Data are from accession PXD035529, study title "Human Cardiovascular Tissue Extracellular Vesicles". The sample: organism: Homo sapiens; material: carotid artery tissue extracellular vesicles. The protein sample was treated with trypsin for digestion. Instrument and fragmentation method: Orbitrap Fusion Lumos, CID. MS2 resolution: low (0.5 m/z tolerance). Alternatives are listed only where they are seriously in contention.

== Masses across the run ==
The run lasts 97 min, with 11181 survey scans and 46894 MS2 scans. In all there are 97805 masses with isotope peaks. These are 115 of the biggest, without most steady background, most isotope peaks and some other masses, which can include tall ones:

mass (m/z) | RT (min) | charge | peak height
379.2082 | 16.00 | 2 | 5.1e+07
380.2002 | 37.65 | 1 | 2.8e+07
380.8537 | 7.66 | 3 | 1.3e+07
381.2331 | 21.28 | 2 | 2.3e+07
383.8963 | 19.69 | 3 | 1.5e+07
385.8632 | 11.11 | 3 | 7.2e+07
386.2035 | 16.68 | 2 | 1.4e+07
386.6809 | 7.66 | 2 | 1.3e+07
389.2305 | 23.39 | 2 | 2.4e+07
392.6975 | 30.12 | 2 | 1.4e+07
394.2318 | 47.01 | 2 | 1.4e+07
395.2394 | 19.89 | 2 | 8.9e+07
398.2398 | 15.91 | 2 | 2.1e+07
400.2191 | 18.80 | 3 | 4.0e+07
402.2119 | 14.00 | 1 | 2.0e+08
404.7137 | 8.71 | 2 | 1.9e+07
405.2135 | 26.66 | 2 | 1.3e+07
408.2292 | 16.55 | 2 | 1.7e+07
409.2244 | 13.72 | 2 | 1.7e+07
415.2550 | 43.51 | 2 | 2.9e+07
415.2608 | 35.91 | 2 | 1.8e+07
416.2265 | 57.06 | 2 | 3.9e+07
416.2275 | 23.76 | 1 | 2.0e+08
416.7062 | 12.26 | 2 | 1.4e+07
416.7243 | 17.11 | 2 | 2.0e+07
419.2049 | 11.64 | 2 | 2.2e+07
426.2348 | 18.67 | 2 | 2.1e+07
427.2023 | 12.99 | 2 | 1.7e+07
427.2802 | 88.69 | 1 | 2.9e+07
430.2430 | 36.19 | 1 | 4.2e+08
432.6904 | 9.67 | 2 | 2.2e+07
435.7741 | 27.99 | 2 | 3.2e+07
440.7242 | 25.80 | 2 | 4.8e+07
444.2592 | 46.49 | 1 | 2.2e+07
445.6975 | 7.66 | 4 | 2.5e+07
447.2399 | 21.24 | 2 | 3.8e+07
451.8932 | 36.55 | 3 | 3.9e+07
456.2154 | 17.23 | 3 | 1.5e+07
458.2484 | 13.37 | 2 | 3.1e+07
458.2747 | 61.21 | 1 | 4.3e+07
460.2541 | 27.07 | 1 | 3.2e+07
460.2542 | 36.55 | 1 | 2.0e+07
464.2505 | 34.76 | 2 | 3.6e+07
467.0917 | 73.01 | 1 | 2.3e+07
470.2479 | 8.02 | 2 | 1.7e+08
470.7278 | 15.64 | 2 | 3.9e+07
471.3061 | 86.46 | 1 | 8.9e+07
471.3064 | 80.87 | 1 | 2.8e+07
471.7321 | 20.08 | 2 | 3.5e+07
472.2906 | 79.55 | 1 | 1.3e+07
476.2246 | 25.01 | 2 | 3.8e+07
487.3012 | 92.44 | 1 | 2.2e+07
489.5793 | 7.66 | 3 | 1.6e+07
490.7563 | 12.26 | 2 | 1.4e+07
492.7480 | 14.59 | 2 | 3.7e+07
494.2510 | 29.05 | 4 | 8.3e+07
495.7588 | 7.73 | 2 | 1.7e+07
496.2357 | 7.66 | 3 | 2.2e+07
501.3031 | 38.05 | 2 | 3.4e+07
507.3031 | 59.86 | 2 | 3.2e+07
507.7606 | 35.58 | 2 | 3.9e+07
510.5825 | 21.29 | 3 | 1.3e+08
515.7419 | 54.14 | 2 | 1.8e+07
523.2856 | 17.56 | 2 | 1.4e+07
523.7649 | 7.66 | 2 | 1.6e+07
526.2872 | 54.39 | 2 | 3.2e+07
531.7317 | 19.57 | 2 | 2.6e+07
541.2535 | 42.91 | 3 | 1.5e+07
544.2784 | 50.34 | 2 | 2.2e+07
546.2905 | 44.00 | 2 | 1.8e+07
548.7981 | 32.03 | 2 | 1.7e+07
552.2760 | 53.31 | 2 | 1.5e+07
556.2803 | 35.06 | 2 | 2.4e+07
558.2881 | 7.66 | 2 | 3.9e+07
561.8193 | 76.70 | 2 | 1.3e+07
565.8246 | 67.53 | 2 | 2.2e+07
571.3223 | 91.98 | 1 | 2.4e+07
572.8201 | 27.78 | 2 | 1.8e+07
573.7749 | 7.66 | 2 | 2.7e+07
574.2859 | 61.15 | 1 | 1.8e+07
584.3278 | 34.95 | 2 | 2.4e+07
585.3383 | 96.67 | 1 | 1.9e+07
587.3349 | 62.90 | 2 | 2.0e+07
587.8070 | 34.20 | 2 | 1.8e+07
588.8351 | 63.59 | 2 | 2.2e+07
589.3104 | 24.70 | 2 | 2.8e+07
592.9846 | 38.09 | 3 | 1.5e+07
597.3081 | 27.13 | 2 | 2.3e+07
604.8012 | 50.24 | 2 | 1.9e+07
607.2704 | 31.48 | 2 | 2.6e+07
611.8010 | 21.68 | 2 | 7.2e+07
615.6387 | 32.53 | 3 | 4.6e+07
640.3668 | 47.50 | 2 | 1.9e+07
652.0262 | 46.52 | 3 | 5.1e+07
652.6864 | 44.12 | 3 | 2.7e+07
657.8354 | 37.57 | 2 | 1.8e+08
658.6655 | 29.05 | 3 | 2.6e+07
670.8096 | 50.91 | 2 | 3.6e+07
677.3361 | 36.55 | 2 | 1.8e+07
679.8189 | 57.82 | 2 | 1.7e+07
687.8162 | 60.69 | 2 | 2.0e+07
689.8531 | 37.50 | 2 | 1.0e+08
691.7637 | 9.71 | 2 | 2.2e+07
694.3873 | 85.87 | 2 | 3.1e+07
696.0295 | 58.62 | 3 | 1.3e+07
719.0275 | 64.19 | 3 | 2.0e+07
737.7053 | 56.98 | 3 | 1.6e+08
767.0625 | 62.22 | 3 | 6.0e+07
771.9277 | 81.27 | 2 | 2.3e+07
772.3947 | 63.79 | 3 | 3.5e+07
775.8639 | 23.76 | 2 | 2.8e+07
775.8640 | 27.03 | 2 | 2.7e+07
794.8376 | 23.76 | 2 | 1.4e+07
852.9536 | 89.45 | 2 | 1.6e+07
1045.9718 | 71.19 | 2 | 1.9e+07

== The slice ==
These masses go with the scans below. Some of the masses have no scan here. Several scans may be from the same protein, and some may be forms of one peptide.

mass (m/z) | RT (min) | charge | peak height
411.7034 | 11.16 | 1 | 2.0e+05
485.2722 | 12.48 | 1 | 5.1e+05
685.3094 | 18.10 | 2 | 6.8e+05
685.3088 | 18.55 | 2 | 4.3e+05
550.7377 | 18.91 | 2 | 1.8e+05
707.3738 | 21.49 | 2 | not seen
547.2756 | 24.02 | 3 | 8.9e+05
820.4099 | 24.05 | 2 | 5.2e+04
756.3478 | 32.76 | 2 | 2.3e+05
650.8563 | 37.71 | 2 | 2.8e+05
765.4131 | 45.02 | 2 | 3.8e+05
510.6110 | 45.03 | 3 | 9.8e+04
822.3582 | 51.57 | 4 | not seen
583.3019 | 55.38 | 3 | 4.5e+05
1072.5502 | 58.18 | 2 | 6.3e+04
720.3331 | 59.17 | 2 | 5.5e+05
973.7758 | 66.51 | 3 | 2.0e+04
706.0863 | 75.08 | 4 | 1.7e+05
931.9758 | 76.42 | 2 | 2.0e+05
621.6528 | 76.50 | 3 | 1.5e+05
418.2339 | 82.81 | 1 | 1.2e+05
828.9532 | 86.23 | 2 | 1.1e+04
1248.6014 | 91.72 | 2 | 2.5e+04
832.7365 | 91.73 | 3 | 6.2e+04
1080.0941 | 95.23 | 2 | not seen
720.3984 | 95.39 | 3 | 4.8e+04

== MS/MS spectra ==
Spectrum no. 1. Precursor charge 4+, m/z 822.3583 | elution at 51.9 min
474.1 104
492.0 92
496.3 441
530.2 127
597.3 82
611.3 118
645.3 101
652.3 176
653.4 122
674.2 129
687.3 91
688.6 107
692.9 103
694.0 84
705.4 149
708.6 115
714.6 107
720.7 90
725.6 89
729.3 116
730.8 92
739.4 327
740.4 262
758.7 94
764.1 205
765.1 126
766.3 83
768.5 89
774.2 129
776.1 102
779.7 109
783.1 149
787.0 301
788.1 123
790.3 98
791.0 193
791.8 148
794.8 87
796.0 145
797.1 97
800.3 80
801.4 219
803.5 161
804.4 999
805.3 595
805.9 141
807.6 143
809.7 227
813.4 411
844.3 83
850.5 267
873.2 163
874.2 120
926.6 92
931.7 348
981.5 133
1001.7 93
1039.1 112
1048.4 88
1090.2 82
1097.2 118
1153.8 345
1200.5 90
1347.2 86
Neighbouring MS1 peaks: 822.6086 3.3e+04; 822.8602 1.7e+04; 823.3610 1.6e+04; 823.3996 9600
Peptide candidates:
* MTVAHM(+15.99)W(+31.99)FDNQIHEADTTENQSGVSFDK (0.10)
* M(+15.99)TVAHMW(+31.99)FDNQIHEADTTENQSGVSFDK (0.10)
* M(+15.99)TVAHM(+31.99)WFDNQIHEADTTENQSGVSFDK (0.05)
The doubt is over which residue is modified.
Annotated peaks under the best match: y4+ 496.3 | b19++ 1153.8 | y7+ 739.4 | y6+ 652.3 | y9+ 981.5 | b6+ 687.3

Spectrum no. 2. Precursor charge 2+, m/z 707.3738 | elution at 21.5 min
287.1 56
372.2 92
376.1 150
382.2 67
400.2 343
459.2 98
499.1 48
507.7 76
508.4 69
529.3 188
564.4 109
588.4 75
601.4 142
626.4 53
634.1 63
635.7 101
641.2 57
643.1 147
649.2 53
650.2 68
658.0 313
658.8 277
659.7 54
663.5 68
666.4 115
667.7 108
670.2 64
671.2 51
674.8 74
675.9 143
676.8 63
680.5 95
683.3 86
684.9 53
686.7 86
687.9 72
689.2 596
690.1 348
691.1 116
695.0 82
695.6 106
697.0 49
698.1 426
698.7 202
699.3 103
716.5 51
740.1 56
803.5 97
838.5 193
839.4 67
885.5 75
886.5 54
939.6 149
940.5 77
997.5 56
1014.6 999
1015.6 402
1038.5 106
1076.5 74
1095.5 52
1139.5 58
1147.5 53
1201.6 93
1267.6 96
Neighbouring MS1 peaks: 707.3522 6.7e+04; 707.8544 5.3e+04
Peptide candidates:
* VIM(+31.99)VTGDHPITAK (0.90)
Annotated peaks: prec-H2O++ 698.1 | y12++ 658.0 | y8+ 838.5 | y5+ 529.3 | b3+ 376.1 | y9+ 939.6 | y11++ 601.4 | y6+ 666.4 | y10+ 1038.5 | prec-NH3++ 699.3 | b12+ 1267.6 | y11+ 1201.6 | y9+ M+1 940.5 | b8+ 885.5 | y7-H2O++ 382.2 | y8+ M+1 839.4 | b8+ M+1 886.5 | b10+ 1095.5

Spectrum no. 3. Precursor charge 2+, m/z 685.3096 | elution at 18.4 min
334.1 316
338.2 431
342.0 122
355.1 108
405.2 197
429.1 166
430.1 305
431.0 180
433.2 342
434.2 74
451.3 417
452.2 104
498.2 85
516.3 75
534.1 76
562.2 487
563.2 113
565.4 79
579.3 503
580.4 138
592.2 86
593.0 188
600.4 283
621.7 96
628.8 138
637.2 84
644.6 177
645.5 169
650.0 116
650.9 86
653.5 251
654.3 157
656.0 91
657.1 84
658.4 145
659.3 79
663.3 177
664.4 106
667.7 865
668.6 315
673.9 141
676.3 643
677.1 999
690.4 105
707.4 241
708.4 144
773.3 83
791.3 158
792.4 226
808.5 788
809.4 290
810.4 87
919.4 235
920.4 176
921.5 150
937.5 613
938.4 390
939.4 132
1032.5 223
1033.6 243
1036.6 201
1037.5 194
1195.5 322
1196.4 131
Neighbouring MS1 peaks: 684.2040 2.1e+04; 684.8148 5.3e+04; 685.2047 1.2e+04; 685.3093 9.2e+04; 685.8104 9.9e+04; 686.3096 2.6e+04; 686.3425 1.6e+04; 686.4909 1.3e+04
Peptide candidates:
* ADM(+15.99)VETQQLM(+31.99)R (0.90)
Annotated peaks: y6+ 808.5 | prec-H2O++ 676.3 | y7+ 937.5 | y4+ 579.3 | b5+ 562.2 | y2+ 338.2 | y3+ 451.3 | y7+ M+1 938.4 | b4+ 433.2 | b10+ 1195.5 | b3+ 334.1 | y6+ M+1 809.4 | y5+ 707.4 | b8+ 919.4 | b9+ 1032.5 | y8+ 1036.6 | a4+ 405.2 | b6+ 663.3 | b8+ M+1 920.4 | b7+ 791.3 | y5+ M+1 708.4 | y4+ M+1 580.4 | b10+ M+1 1196.4 | y10++ 650.0 | b5+ M+1 563.2 | y3+ M+1 452.2 | b7-H2O+ 773.3 | a5+ 534.1

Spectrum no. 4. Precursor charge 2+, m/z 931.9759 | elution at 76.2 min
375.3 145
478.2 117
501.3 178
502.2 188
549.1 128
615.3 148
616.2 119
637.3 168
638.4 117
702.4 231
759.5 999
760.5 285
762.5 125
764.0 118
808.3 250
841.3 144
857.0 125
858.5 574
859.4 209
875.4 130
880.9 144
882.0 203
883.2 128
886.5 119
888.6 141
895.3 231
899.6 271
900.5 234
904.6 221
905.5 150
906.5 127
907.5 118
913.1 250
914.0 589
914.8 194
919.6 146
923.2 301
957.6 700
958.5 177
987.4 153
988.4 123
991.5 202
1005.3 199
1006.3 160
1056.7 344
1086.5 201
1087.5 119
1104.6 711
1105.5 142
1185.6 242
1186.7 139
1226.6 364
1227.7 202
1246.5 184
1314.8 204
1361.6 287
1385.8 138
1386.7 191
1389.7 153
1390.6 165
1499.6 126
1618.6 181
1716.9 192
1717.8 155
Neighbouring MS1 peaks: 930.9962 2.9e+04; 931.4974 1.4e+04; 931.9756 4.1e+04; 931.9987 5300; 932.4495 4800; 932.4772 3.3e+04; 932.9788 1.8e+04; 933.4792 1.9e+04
Peptide candidates:
* M(+31.99)SINAEEVVVGDLVEVK (0.85)
Annotated peaks: y7+ 759.5 | b10+ 1104.6 | y9+ 957.6 | y8+ 858.5 | y10+ 1056.7 | prec-H2O++ 923.2 | y7+ M+1 760.5 | y11+ 1185.6 | y6+ 702.4 | y8+ M+1 859.4 | y12+ 1314.8 | b10-H2O+ 1086.5 | b9+ 1005.3 | b16+ 1716.9 | y9+ M+1 958.5 | b13+ M+1 1390.6 | b9+ M+1 1006.3 | b16+ M+1 1717.8 | b9-H2O+ 987.4 | b13+ 1389.7 | y3+ 375.3 | b10+ M+1 1105.5 | y11+ M+1 1186.7 | y13+ 1385.8 | b5+ 549.1 | b4+ 478.2

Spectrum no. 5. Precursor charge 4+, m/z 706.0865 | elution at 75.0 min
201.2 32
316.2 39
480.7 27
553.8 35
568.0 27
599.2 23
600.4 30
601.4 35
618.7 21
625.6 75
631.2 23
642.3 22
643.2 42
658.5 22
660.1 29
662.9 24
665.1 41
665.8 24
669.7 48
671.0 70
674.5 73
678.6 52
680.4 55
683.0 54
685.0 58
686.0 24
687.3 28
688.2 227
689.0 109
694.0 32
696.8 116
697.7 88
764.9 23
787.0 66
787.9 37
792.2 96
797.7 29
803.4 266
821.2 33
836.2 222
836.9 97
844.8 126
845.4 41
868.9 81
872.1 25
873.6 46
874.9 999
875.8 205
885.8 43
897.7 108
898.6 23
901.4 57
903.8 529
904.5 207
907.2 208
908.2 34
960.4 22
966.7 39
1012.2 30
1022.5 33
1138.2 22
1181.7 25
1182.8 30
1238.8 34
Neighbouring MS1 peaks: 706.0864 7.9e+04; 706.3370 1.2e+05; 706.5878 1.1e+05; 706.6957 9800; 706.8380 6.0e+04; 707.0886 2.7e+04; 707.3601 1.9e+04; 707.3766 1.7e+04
Peptide candidates:
* LSDVDRDGM(+31.99)LDDEEFALASHLIEAK (0.75)
Annotated peaks: y23+++ 874.9 | y24+++ 903.8 | y22+++ or y15-NH3++ 836.2 | y15++ 844.8 | y24-H2O+++ 897.7 | y14++ 787.0 | b12++ 683.0 | y12++ 665.1 | b3+ 316.2

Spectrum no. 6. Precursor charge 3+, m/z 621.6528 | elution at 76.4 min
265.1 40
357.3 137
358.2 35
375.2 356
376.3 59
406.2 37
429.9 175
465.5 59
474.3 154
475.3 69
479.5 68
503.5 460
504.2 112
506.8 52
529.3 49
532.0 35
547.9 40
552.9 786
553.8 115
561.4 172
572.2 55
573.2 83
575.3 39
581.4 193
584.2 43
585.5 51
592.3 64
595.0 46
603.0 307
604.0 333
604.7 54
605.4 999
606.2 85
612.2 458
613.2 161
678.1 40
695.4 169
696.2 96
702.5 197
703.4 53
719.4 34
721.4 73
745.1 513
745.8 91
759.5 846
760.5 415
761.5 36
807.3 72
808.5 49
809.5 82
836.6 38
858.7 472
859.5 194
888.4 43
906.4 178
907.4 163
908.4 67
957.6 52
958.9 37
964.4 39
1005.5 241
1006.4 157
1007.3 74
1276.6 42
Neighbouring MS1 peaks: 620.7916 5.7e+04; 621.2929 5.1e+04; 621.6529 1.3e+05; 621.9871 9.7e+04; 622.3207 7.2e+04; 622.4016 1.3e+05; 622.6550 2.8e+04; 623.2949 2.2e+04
The same neutral mass as scan 4, at another charge and at about the same time. The peaks in common include scan 4's b9+, y3+, y6+, y7+, y8+ and y9+.
Peptide candidates:
* M(+31.99)SINAEEVVVGDLVEVK (0.80)
Annotated peaks: y7+ 759.5 | b10++ 552.9 | b14++ 745.1 | y8+ 858.7 | b9++ 503.5 | y7+ M+1 760.5 | y3+ 375.2 | b9+ 1005.5 | y6+ 702.5 | y8+ M+1 859.5 | b11++ 581.4 | b8+ 906.4 | y8++ 429.9 | b13++ 695.4 | b9+ M+1 1006.4 | y4+ 474.3 | y3-H2O+ 357.3 | b15++ 809.5 | b7+ 807.3 | y9++ 479.5 | y3+ M+1 376.3 | y6+ M+1 703.4 | y9+ 957.6 | b8-H2O+ 888.4 | b12+ 1276.6

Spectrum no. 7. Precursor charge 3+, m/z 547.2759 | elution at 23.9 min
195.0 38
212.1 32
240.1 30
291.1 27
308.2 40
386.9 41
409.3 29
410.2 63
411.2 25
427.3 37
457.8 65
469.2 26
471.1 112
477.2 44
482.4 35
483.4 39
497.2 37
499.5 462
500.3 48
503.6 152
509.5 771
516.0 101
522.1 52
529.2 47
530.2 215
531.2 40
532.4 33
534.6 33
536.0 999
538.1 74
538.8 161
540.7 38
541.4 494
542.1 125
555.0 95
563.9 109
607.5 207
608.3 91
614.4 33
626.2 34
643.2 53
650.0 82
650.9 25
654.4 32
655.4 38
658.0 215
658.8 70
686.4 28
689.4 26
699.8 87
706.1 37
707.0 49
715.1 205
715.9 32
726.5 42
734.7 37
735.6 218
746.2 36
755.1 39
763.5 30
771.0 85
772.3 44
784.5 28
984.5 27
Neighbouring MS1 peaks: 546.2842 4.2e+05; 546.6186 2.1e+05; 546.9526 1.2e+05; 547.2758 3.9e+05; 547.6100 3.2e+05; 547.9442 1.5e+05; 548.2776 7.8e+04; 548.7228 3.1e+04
Peptide candidates:
* NPNTSEPQHLLVM(+31.99)K (0.85)
Annotated peaks: y13+++ 509.5 | prec-H2O+++ 541.4 | y8++ 499.5 | y11++ 658.0 | y10++ or b11-H2O++ 607.5 | y12++ 715.1 | b9++ or y13-H2O+++ 503.6 | y12-H2O+++ 471.1 | y9++ 563.9 | y9-H2O++ 555.0 | b4-NH3+ 410.2 | b6+ 643.2 | b3-H2O+ 308.2 | b5-NH3+ 497.2 | b4+ 427.3 | b6-NH3+ 626.2 | b2+ 212.1 | y13++ 763.5

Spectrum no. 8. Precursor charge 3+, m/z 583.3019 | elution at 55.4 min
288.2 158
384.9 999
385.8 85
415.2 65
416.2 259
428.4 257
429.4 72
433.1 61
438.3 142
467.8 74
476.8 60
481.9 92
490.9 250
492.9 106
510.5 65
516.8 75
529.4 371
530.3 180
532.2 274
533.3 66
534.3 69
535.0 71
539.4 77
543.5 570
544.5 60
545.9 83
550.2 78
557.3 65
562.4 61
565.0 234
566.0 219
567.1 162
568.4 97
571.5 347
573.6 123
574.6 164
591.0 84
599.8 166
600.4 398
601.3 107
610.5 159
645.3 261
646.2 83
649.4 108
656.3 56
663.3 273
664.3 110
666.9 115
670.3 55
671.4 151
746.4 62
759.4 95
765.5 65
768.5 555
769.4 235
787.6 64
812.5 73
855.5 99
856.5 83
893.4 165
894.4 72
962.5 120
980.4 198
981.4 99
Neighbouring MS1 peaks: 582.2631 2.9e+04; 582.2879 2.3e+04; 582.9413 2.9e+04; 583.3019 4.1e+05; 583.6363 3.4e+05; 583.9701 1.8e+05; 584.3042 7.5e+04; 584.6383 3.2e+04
Peptide candidates:
* EASM(+31.99)VITESPAALQLR (0.80)
Annotated peaks: y7++ 384.9 | y10++ 543.5 | y7+ 768.5 | y5+ 600.4 | y4+ 529.4 | b5-H2O+ 532.2 | b6+ 663.3 | b6-H2O+ 645.3 | y3+ 416.2 | y8++ 428.4 | b9++ 490.9 | y7+ M+1 769.4 | b9+ 980.4 | y11++ 599.8 | b8+ 893.4 | b12++ 610.5 | y2+ 288.2 | y6+ 671.4 | b8-H2O++ 438.3 | b13++ 666.9 | b6+ M+1 664.3 | y12++ 649.4 | y5+ M+1 601.3 | y9++ 492.9 | b9+ M+1 981.4 | y8+ 855.5 | b9-H2O++ 481.9 | y11-H2O++ 591.0 | b6-H2O+ M+1 646.2 | b5+ 550.2 | b10++ 539.4 | b8+ M+1 894.4 | y10-H2O++ 534.3 | b5-H2O+ M+1 533.3 | y14-H2O++ 765.5 | b15++ 787.6 | b7-H2O+ 746.4 | b4-H2O+ 433.1

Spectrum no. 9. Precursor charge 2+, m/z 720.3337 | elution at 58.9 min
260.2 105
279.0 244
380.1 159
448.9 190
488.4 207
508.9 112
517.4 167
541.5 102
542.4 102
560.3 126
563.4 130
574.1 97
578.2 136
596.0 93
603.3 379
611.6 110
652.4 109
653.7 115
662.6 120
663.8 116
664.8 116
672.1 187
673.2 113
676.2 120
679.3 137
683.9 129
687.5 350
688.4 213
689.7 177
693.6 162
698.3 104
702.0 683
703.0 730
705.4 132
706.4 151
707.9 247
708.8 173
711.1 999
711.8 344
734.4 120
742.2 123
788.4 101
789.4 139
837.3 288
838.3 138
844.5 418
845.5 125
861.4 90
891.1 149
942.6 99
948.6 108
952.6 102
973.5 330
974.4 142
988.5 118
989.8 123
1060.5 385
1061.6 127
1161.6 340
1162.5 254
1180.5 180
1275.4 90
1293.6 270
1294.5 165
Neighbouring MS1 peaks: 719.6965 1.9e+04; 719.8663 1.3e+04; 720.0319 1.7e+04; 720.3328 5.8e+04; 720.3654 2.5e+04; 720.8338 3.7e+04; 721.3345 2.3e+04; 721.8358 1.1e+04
Peptide candidates:
* DM(+31.99)TSEQLDDILK (0.90)
Annotated peaks: prec-H2O++ 711.1 | y7+ 844.5 | y9+ 1060.5 | y5+ 603.3 | y10+ 1161.6 | y8+ 973.5 | b7+ 837.3 | b11+ 1293.6 | b2+ 279.0 | y4+ 488.4 | b10+ 1180.5 | b11+ M+1 1294.5 | b3+ 380.1 | y8+ M+1 974.4 | b7+ M+1 838.3 | b5-H2O+ 578.2 | y9+ M+1 1061.6 | y7+ M+1 845.5 | y2+ 260.2

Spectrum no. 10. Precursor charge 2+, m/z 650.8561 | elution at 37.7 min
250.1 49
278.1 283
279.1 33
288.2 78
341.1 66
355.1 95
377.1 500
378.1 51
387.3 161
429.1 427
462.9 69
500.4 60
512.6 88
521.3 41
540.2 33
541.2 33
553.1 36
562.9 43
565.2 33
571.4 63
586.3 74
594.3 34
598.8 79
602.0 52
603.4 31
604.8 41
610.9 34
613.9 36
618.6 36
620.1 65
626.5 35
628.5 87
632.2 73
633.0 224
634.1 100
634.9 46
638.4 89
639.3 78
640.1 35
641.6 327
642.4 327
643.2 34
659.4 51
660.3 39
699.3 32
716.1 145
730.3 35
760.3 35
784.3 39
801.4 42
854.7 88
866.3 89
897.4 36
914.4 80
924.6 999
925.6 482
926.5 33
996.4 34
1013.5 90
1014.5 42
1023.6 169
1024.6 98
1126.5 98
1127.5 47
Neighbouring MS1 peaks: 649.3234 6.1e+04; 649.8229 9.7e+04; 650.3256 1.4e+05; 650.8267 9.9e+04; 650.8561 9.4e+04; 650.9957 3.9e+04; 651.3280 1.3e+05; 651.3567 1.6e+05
Peptide candidates:
* NM(+31.99)VPQQALVIR (0.85)
Annotated peaks: y8+ 924.6 | b3+ 377.1 | y8+ M+1 925.6 | prec-H2O++ 641.6 | b2+ 278.1 | y9+ 1023.6 | y3+ 387.3 | b10+ 1126.5 | y9+ M+1 1024.6 | b9+ 1013.5 | y9++ 512.6 | b8+ 914.4 | y2+ 288.2 | y5+ 571.4 | y4+ 500.4 | b3+ M+1 378.1 | a2+ 250.1 | b10+ M+1 1127.5 | b7+ 801.4 | b9+ M+1 1014.5 | b7-NH3+ 784.3 | b8-NH3+ 897.4 | b6+ 730.3 | b9-NH3+ 996.4

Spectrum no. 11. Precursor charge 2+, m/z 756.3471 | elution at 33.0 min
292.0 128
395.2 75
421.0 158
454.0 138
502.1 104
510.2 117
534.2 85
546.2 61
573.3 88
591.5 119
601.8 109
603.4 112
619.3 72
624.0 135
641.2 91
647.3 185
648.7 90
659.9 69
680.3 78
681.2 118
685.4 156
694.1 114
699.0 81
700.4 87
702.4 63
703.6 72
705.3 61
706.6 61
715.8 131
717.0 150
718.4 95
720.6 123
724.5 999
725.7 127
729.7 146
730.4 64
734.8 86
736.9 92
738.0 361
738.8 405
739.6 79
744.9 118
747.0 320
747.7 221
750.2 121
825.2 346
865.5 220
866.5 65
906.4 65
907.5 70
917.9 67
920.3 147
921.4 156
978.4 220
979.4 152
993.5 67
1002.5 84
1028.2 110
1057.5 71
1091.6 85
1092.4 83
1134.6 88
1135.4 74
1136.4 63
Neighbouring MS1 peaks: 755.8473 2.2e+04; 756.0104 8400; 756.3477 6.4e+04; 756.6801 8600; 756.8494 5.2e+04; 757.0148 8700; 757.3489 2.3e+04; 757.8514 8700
Peptide candidates:
* M(+31.99)QELLM(+15.99)AHDFTK (0.90)
Annotated peaks: prec-H2O++ 747.0 | y8+ 978.4 | y7+ or b7+ 865.5 | b5+ or y5+ 647.3 | b3+ 421.0 | y8+ M+1 979.4 | b2+ 292.0 | y4+ 510.2 | y6+ 718.4 | y6-H2O+ 700.4 | b4+ 534.2 | y9+ 1091.6 | b8+ 1002.5 | y3+ 395.2 | a5+ 619.3 | y9++ 546.2

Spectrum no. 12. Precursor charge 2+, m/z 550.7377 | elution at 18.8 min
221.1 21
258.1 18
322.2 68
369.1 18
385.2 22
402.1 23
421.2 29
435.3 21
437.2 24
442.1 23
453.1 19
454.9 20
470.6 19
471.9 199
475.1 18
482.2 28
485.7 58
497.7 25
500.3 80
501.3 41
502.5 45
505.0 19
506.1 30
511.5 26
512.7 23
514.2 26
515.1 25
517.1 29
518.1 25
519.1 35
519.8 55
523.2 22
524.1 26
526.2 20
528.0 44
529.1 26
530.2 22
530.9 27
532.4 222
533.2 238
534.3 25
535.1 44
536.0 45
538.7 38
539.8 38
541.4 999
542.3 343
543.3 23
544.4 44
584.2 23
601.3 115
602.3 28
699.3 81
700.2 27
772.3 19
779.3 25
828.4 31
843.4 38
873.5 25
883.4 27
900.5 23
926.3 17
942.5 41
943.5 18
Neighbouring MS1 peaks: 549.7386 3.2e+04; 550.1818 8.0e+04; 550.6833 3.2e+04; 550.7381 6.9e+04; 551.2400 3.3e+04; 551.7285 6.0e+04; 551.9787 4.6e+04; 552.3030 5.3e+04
Peptide candidates:
* GTNEDM(+31.99)VFR (0.90)
Annotated peaks: prec-H2O++ 541.4 | y7++ 471.9 | y5+ 699.3 | b5-NH3+ 500.3 | y2+ 322.2 | y7+ 942.5 | y6+ 828.4 | b5+ 517.1 | y3+ 421.2 | y5+ M+1 700.2 | b7+ 779.3 | y4+ 584.2 | b4+ 402.1 | y7+ M+1 943.5

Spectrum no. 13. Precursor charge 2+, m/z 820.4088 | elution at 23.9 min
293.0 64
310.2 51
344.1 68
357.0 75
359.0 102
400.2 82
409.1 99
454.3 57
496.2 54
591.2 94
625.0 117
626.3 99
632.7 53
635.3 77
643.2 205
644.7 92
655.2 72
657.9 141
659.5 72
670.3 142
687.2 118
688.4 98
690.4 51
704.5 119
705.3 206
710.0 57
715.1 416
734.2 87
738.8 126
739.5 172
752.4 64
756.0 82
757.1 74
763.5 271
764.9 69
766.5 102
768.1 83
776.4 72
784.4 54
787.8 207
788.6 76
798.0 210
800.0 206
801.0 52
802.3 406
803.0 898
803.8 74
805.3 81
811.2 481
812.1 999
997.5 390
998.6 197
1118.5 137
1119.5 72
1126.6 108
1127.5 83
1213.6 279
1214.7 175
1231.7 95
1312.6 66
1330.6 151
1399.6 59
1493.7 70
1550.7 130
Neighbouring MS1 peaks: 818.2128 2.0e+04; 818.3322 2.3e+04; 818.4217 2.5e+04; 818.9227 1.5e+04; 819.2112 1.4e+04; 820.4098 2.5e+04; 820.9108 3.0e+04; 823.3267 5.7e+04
The same neutral mass as scan 7, at another charge and at about the same time. The peaks in common include scan 7's b6+, y11++, y12++ and y13++.
Peptide candidates:
* NPNTSEPQHLLVM(+31.99)K (0.90)
Annotated peaks: prec-H2O++ 811.2 | y12++ 715.1 | y8+ 997.5 | y10+ 1213.6 | y13++ 763.5 | b6+ 643.2 | y8+ M+1 998.6 | y10+ M+1 1214.7 | b12+ 1330.6 | y11++ 657.9 | b10+ 1118.5 | y9+ 1126.6 | b4-H2O+ or y3+ 409.1 | b6-NH3+ 626.3 | y9+ M+1 1127.5 | y5+ 635.3 | b10+ M+1 1119.5 | b13+ 1493.7 | b12-H2O+ 1312.6 | y2-NH3+ 293.0 | b5-H2O+ 496.2 | y2+ 310.2

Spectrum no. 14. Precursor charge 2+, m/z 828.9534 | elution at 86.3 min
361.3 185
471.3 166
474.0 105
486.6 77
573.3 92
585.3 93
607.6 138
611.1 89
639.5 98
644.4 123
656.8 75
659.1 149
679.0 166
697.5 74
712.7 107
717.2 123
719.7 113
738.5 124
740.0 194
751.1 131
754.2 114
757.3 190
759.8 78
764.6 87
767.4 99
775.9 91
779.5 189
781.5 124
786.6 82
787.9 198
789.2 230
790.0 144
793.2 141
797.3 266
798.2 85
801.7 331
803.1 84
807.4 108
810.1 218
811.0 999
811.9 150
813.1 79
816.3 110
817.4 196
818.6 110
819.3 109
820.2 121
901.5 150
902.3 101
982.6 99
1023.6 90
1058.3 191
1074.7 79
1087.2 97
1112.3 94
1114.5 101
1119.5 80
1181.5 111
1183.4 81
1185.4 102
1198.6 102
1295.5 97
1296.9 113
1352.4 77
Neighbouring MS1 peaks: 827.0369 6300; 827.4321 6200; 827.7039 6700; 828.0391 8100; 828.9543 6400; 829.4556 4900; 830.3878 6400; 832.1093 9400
Peptide candidates:
* VLIDW(+15.99)INDVLVGER (0.35)
Annotated peaks: y3+ 361.3 | y8+ 901.5 | b6-H2O+ 738.5 | prec-H2O++ 820.2 | b11+ 1296.9 | y8+ M+1 902.3 | y5+ 573.3

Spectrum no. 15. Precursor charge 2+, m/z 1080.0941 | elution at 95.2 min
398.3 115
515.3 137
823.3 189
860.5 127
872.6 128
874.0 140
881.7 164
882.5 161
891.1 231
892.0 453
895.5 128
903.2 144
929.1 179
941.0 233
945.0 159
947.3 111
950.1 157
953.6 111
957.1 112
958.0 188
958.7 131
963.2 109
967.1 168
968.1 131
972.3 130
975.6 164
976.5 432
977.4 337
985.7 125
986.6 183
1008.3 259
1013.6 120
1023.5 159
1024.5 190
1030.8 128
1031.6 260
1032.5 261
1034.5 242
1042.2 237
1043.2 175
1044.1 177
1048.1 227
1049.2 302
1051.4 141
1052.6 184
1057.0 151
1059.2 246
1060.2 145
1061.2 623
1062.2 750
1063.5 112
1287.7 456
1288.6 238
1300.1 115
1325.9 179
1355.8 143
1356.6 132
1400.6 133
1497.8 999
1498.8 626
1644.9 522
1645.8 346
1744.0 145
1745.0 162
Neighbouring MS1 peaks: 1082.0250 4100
Peptide candidates:
* NSTIVFPLP(+15.99)IDM(+15.99)LQGIIGAK (0.35)
Annotated peaks: y14+ 1497.8 | y14+ M+1 1498.8 | y10+ 1061.2 | y15+ 1644.9 | y12+ 1287.7 | y15+ M+1 1645.8 | y12+ M+1 1288.6 | y17++ 929.1 | y16+ M+1 1745.0 | y16+ 1744.0 | b5+ 515.3 | y13+ 1400.6 | b8+ or y16++ 872.6 | b9+ 985.7 | b4-H2O+ 398.3

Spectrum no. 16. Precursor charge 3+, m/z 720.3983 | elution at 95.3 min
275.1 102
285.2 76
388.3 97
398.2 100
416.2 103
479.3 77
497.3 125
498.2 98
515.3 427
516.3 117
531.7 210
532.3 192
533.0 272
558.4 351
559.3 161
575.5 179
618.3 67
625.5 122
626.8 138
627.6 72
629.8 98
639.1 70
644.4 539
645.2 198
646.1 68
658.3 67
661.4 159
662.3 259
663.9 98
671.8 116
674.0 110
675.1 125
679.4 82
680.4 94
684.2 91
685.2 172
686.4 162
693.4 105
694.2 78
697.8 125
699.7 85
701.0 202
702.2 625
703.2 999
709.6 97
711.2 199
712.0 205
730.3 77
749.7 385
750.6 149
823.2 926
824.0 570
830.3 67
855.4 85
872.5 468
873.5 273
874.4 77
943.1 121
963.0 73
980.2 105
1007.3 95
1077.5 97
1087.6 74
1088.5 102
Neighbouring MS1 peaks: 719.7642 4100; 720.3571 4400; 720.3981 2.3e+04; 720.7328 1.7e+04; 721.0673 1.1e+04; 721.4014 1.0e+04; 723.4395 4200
Peptide candidates:
* NSTIVFPLPIDM(+31.99)LQGIIGAK (0.90)
Annotated peaks: y15++ 823.2 | y12++ 644.4 | b8+ or y16++ 872.5 | b5+ 515.3 | y14++ 749.7 | y6+ 558.4 | b10-H2O++ 533.0 | b6+ 662.3 | y13++ 701.0 | y7+ 686.4 | y6+ M+1 559.3 | b5-H2O+ 497.3 | b17++ 943.1 | b5+ M+1 516.3 | b4+ 416.2 | y3+ 275.1 | b4-H2O+ 398.2 | y4+ 388.3 | y10+ 1077.5 | b19++ 1007.3 | b8-NH3+ 855.4 | b3-H2O+ 285.2

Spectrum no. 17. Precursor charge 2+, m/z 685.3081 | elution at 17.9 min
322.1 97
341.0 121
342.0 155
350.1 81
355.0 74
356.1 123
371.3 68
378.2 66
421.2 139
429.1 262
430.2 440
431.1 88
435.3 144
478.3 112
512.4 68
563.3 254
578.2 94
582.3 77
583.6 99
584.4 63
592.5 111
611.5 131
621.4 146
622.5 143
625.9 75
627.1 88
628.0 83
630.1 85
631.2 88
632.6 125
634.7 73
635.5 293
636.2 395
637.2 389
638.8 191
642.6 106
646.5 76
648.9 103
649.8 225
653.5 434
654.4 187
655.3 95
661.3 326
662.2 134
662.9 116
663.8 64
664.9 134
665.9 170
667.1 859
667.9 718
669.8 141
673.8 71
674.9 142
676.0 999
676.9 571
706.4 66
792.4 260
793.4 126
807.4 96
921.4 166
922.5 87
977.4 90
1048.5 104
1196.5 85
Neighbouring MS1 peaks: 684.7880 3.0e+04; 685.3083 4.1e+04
Peptide candidates:
* ADM(+31.99)VETQQLM(+15.99)R (0.90)
Annotated peaks: prec-H2O++ 676.0 | b6-H2O+ 661.3 | y6+ 792.4 | y4+ 563.3 | y10++ 649.8 | y7+ 921.4 | y3+ 435.3 | a4+ 421.2 | b6-H2O+ M+1 662.2 | y6+ M+1 793.4 | y9++ 592.5 | b9+ 1048.5 | y2+ or a3+ 322.1 | b7+ 807.4 | b5+ 578.2 | y7+ M+1 922.5 | b3+ 350.1

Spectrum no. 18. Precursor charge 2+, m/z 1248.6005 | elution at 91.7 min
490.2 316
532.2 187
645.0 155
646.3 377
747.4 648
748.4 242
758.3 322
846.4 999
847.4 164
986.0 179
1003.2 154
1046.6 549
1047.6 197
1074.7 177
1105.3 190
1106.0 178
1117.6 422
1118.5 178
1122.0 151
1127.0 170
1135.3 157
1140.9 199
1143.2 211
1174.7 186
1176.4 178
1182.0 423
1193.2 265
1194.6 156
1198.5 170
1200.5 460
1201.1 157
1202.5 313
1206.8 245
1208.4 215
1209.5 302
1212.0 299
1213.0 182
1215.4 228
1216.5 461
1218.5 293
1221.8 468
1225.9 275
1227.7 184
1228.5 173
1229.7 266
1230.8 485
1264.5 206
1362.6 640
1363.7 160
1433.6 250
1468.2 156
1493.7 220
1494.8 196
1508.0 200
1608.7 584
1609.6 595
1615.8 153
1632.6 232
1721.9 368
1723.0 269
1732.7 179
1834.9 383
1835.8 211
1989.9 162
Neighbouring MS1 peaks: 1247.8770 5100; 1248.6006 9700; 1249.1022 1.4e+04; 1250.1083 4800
Peptide candidates:
* QAADM(+31.99)ILLDDNFASIVTGVEEGR (0.80)
Annotated peaks: y8+ 846.4 | y7+ 747.4 | b12-NH3+ 1362.6 | y15+ M+1 1609.6 | y15+ 1608.7 | y10+ 1046.6 | y11+ 1117.6 | y17+ 1834.9 | y6+ 646.3 | y16+ 1721.9 | b7-NH3+ 758.3 | y4+ 490.2 | y16+ M+1 1723.0 | b13-NH3+ 1433.6 | y7+ M+1 748.4 | y14+ 1493.7 | y17+ M+1 1835.8 | y12+ 1264.5 | y10+ M+1 1047.6 | y14+ M+1 1494.8 | b5-NH3+ 532.2 | b16-NH3+ 1732.7 | b10+ 1118.5 | y8+ M+1 847.4 | b19-NH3+ 1989.9 | b12-NH3+ M+1 1363.7

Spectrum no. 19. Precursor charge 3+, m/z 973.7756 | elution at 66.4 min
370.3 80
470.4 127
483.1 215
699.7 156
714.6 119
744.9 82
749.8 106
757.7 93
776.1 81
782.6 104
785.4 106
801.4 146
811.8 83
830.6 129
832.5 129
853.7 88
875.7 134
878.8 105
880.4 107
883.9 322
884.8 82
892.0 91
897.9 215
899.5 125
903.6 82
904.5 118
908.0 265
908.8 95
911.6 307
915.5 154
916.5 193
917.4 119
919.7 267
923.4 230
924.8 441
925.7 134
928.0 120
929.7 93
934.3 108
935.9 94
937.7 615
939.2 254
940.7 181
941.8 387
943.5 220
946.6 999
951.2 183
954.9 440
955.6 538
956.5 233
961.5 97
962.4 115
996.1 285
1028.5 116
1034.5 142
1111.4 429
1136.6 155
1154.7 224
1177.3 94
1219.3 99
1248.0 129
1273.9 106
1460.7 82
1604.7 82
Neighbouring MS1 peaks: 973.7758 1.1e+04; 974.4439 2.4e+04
Peptide candidates:
* (-17.03)-QEELESTEVGVQGGAFEGTHM(+15.99)GPFVER (0.90)
Annotated peaks: y18++ 946.6 | y18-H2O++ 937.7 | y21++ 1111.4 | y19++ 996.1 | y22++ 1154.7 | b4+ 483.1 | b9+ 1028.5 | b15++ 749.8 | y23++ 1219.3 | y14++ 776.1 | b3+ 370.3

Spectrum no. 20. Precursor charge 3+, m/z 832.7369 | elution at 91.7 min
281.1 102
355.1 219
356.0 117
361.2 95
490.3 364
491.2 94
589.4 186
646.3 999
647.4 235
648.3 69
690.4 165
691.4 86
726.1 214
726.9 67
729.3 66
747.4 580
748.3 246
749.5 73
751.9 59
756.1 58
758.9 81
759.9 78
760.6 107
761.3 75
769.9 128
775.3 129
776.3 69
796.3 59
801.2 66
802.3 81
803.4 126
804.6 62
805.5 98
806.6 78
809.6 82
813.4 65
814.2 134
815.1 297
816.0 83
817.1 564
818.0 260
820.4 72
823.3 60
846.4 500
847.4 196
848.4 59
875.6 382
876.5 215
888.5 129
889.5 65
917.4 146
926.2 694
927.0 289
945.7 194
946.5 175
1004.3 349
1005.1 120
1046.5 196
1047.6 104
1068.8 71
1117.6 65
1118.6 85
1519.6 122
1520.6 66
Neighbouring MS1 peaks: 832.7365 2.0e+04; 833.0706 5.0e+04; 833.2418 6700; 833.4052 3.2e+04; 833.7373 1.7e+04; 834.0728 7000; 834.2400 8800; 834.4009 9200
Peptide candidates:
* QAADM(+31.99)ILLDDNFASIVTGVEEGR (0.85)
Annotated peaks: y6+ 646.3 | b17++ 926.2 | y7+ 747.4 | b15-H2O++ 817.1 | y8+ 846.4 | b16++ 875.6 | y4+ 490.3 | b19++ 1004.3 | y7+ M+1 748.3 | y6+ M+1 647.4 | b13++ 726.1 | y8+ M+1 847.4 | y10+ 1046.5 | b18-H2O++ 945.7 | y5+ 589.4 | b7+ 775.3 | b8+ 888.5 | y10+ M+1 1047.6 | y3+ 361.2 | y4+ M+1 491.2 | b10+ 1118.6 | b20++ 1068.8 | b7+ M+1 776.3 | y7-H2O+ 729.3 | y11+ 1117.6 | b8+ M+1 889.5

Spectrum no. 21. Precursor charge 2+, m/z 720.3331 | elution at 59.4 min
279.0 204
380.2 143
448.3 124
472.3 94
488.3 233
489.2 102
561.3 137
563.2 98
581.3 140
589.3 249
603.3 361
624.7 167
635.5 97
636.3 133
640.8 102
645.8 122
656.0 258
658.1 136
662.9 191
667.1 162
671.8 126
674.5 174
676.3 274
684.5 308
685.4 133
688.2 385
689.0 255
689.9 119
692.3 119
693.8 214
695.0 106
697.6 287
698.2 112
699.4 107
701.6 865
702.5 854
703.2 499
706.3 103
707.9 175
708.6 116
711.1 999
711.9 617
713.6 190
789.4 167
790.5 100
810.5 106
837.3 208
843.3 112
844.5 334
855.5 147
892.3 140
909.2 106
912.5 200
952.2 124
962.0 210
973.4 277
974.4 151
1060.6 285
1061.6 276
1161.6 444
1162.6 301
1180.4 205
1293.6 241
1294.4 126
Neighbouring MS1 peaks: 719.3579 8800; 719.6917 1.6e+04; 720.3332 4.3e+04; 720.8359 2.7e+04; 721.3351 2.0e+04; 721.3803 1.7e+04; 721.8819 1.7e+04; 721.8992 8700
The same precursor as scan 9. Recurring here: that scan's b10+, b11+, y4+, y5+, y7+, y8+, y9+ and y10+.
Peptide candidates:
* DM(+31.99)TSEQLDDILK (0.90)
Annotated peaks: prec-H2O++ 711.1 | y10+ 1161.6 | y5+ 603.3 | y7+ 844.5 | y10+ M+1 1162.6 | y9+ 1060.6 | y8+ 973.4 | b11+ 1293.6 | y4+ 488.3 | b7+ 837.3 | b10+ 1180.4 | b2+ 279.0 | y11++ 662.9 | y8+ M+1 974.4 | b3+ 380.2 | y10++ 581.3 | b11+ M+1 1294.4 | b8+ 952.2 | b6-H2O+ 706.3 | y4+ M+1 489.2

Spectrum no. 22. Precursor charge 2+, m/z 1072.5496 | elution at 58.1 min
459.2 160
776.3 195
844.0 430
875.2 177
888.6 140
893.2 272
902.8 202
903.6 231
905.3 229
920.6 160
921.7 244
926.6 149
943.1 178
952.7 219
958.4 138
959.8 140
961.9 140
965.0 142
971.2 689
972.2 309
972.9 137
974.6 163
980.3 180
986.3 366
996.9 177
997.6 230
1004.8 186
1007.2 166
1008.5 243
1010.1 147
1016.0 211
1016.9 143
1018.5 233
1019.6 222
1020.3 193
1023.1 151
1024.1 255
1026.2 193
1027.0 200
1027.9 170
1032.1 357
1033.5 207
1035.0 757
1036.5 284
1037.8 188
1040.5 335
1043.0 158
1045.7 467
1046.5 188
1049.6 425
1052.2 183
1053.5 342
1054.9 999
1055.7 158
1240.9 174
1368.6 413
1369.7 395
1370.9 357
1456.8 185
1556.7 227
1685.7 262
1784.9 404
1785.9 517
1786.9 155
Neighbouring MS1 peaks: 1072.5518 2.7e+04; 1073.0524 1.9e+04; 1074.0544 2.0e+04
Peptide candidates:
* LM(+15.99)PLLRQEELESTEVGVQG (0.90)
* LMP(+15.99)LLRQEELESTEVGVQG (0.10)
The doubt is over which residue is modified.
Annotated peaks under the best match: b18++ 1035.0 | b17++ 971.2 | b15+ M+1 1785.9 | b11+ 1368.6 | b15+ 1784.9 | b11+ M+1 1369.7 | b14+ 1685.7 | y10+ 1018.5 | b8+ 997.6 | y9+ 905.3 | b13+ 1556.7 | y18++ 1016.0 | y8+ 776.3 | y5+ 459.2 | y16+ 1786.9

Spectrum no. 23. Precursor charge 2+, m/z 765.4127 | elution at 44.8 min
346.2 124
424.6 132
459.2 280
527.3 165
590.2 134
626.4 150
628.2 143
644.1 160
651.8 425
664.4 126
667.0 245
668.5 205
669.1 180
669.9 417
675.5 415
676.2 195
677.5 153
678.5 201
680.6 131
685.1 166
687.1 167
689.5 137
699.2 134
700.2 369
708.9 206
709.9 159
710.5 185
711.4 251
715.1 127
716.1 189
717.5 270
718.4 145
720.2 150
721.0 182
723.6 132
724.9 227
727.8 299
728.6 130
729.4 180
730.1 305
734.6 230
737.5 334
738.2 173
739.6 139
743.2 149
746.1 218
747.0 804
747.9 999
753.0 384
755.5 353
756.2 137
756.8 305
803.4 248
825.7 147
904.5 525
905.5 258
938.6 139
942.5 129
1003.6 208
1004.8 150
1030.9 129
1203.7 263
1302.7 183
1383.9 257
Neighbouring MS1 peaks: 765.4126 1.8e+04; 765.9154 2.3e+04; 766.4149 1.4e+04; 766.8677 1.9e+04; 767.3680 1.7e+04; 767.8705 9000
Peptide candidates:
* LNVAEVTQSEIAQK (0.99)
Annotated peaks: y8+ 904.5 | y12++ 651.8 | y6+ 675.5 | prec-H2O++ 756.8 | y4+ 459.2 | y11+ 1203.7 | y8+ M+1 905.5 | b13+ 1383.9 | y7+ 803.4 | y9+ 1003.6 | y12+ 1302.7 | b5+ 527.3 | b6+ 626.4 | b9+ 942.5 | y3+ 346.2

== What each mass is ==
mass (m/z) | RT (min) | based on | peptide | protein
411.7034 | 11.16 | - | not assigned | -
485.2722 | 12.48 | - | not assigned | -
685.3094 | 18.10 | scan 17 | ADM(+31.99)VETQQLM(+15.99)R | EHD2
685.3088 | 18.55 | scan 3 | ADM(+15.99)VETQQLM(+31.99)R | EHD2
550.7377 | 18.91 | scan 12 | GTNEDM(+31.99)VFR | EDIL3
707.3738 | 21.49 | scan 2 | VIM(+31.99)VTGDHPITAK | ATP1A1 (or a close relative)
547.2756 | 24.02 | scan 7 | NPNTSEPQHLLVM(+31.99)K | ATP1A1
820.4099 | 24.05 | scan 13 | NPNTSEPQHLLVM(+31.99)K | ATP1A1
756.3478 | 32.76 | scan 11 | M(+31.99)QELLM(+15.99)AHDFTK | EHD2
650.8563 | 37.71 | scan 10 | NM(+31.99)VPQQALVIR | ATP1A1 (or a close relative)
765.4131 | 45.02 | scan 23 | LNVAEVTQSEIAQK | PARVA
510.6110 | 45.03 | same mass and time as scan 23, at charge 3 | LNVAEVTQSEIAQK | PARVA
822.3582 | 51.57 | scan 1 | MTVAHM(+15.99)W(+31.99)FDNQIHEADTTENQSGVSFDK (only a guess) | ATP1A1, if the peptide is right
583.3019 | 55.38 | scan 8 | EASM(+31.99)VITESPAALQLR (uncertain) | STOM, if the peptide is right
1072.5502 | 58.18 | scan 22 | LM(+15.99)PLLRQEELESTEVGVQG (site uncertain) | EHD2
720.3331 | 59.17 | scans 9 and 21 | DM(+31.99)TSEQLDDILK | ATP1A1
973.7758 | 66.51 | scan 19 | (-17.03)-QEELESTEVGVQGGAFEGTHM(+15.99)GPFVER | EHD2
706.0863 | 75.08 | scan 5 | LSDVDRDGM(+31.99)LDDEEFALASHLIEAK (uncertain) | EHD2, if the peptide is right
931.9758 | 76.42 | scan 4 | M(+31.99)SINAEEVVVGDLVEVK | ATP1A1
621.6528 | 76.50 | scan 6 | M(+31.99)SINAEEVVVGDLVEVK (uncertain) | ATP1A1, if the peptide is right
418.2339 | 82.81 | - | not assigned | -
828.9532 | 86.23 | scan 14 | VLIDW(+15.99)INDVLVGER (only a guess) | PARVA, if the peptide is right
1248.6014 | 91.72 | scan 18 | QAADM(+31.99)ILLDDNFASIVTGVEEGR (uncertain) | ATP1A1 (or a close relative), if the peptide is right
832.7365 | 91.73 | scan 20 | QAADM(+31.99)ILLDDNFASIVTGVEEGR | ATP1A1 (or a close relative)
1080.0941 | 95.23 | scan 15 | NSTIVFPLP(+15.99)IDM(+15.99)LQGIIGAK (only a guess) | STOM, if the peptide is right
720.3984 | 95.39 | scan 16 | NSTIVFPLPIDM(+31.99)LQGIIGAK | STOM

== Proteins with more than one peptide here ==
- Scans 2, 4, 7, 9, 10, 13, 20 and 21: 6 peptides of Sodium/potassium-transporting ATPase subunit alpha-1 (ATP1A1, P05023). These scans cover residues 163-173, 178-194, 495-508, 613-625, 672-683 and 744-766 of its 1023 residues. 3 of the peptides could also come from a close relative. Scans 1, 6 and 18 may belong here too.
- Scans 3, 11, 17, 19 and 22: 4 peptides of EH domain-containing protein 2 (EHD2, Q9NZN4). These scans cover residues 221-231, 359-370 and 393-425 of its 543 residues. Scan 5 may belong here too.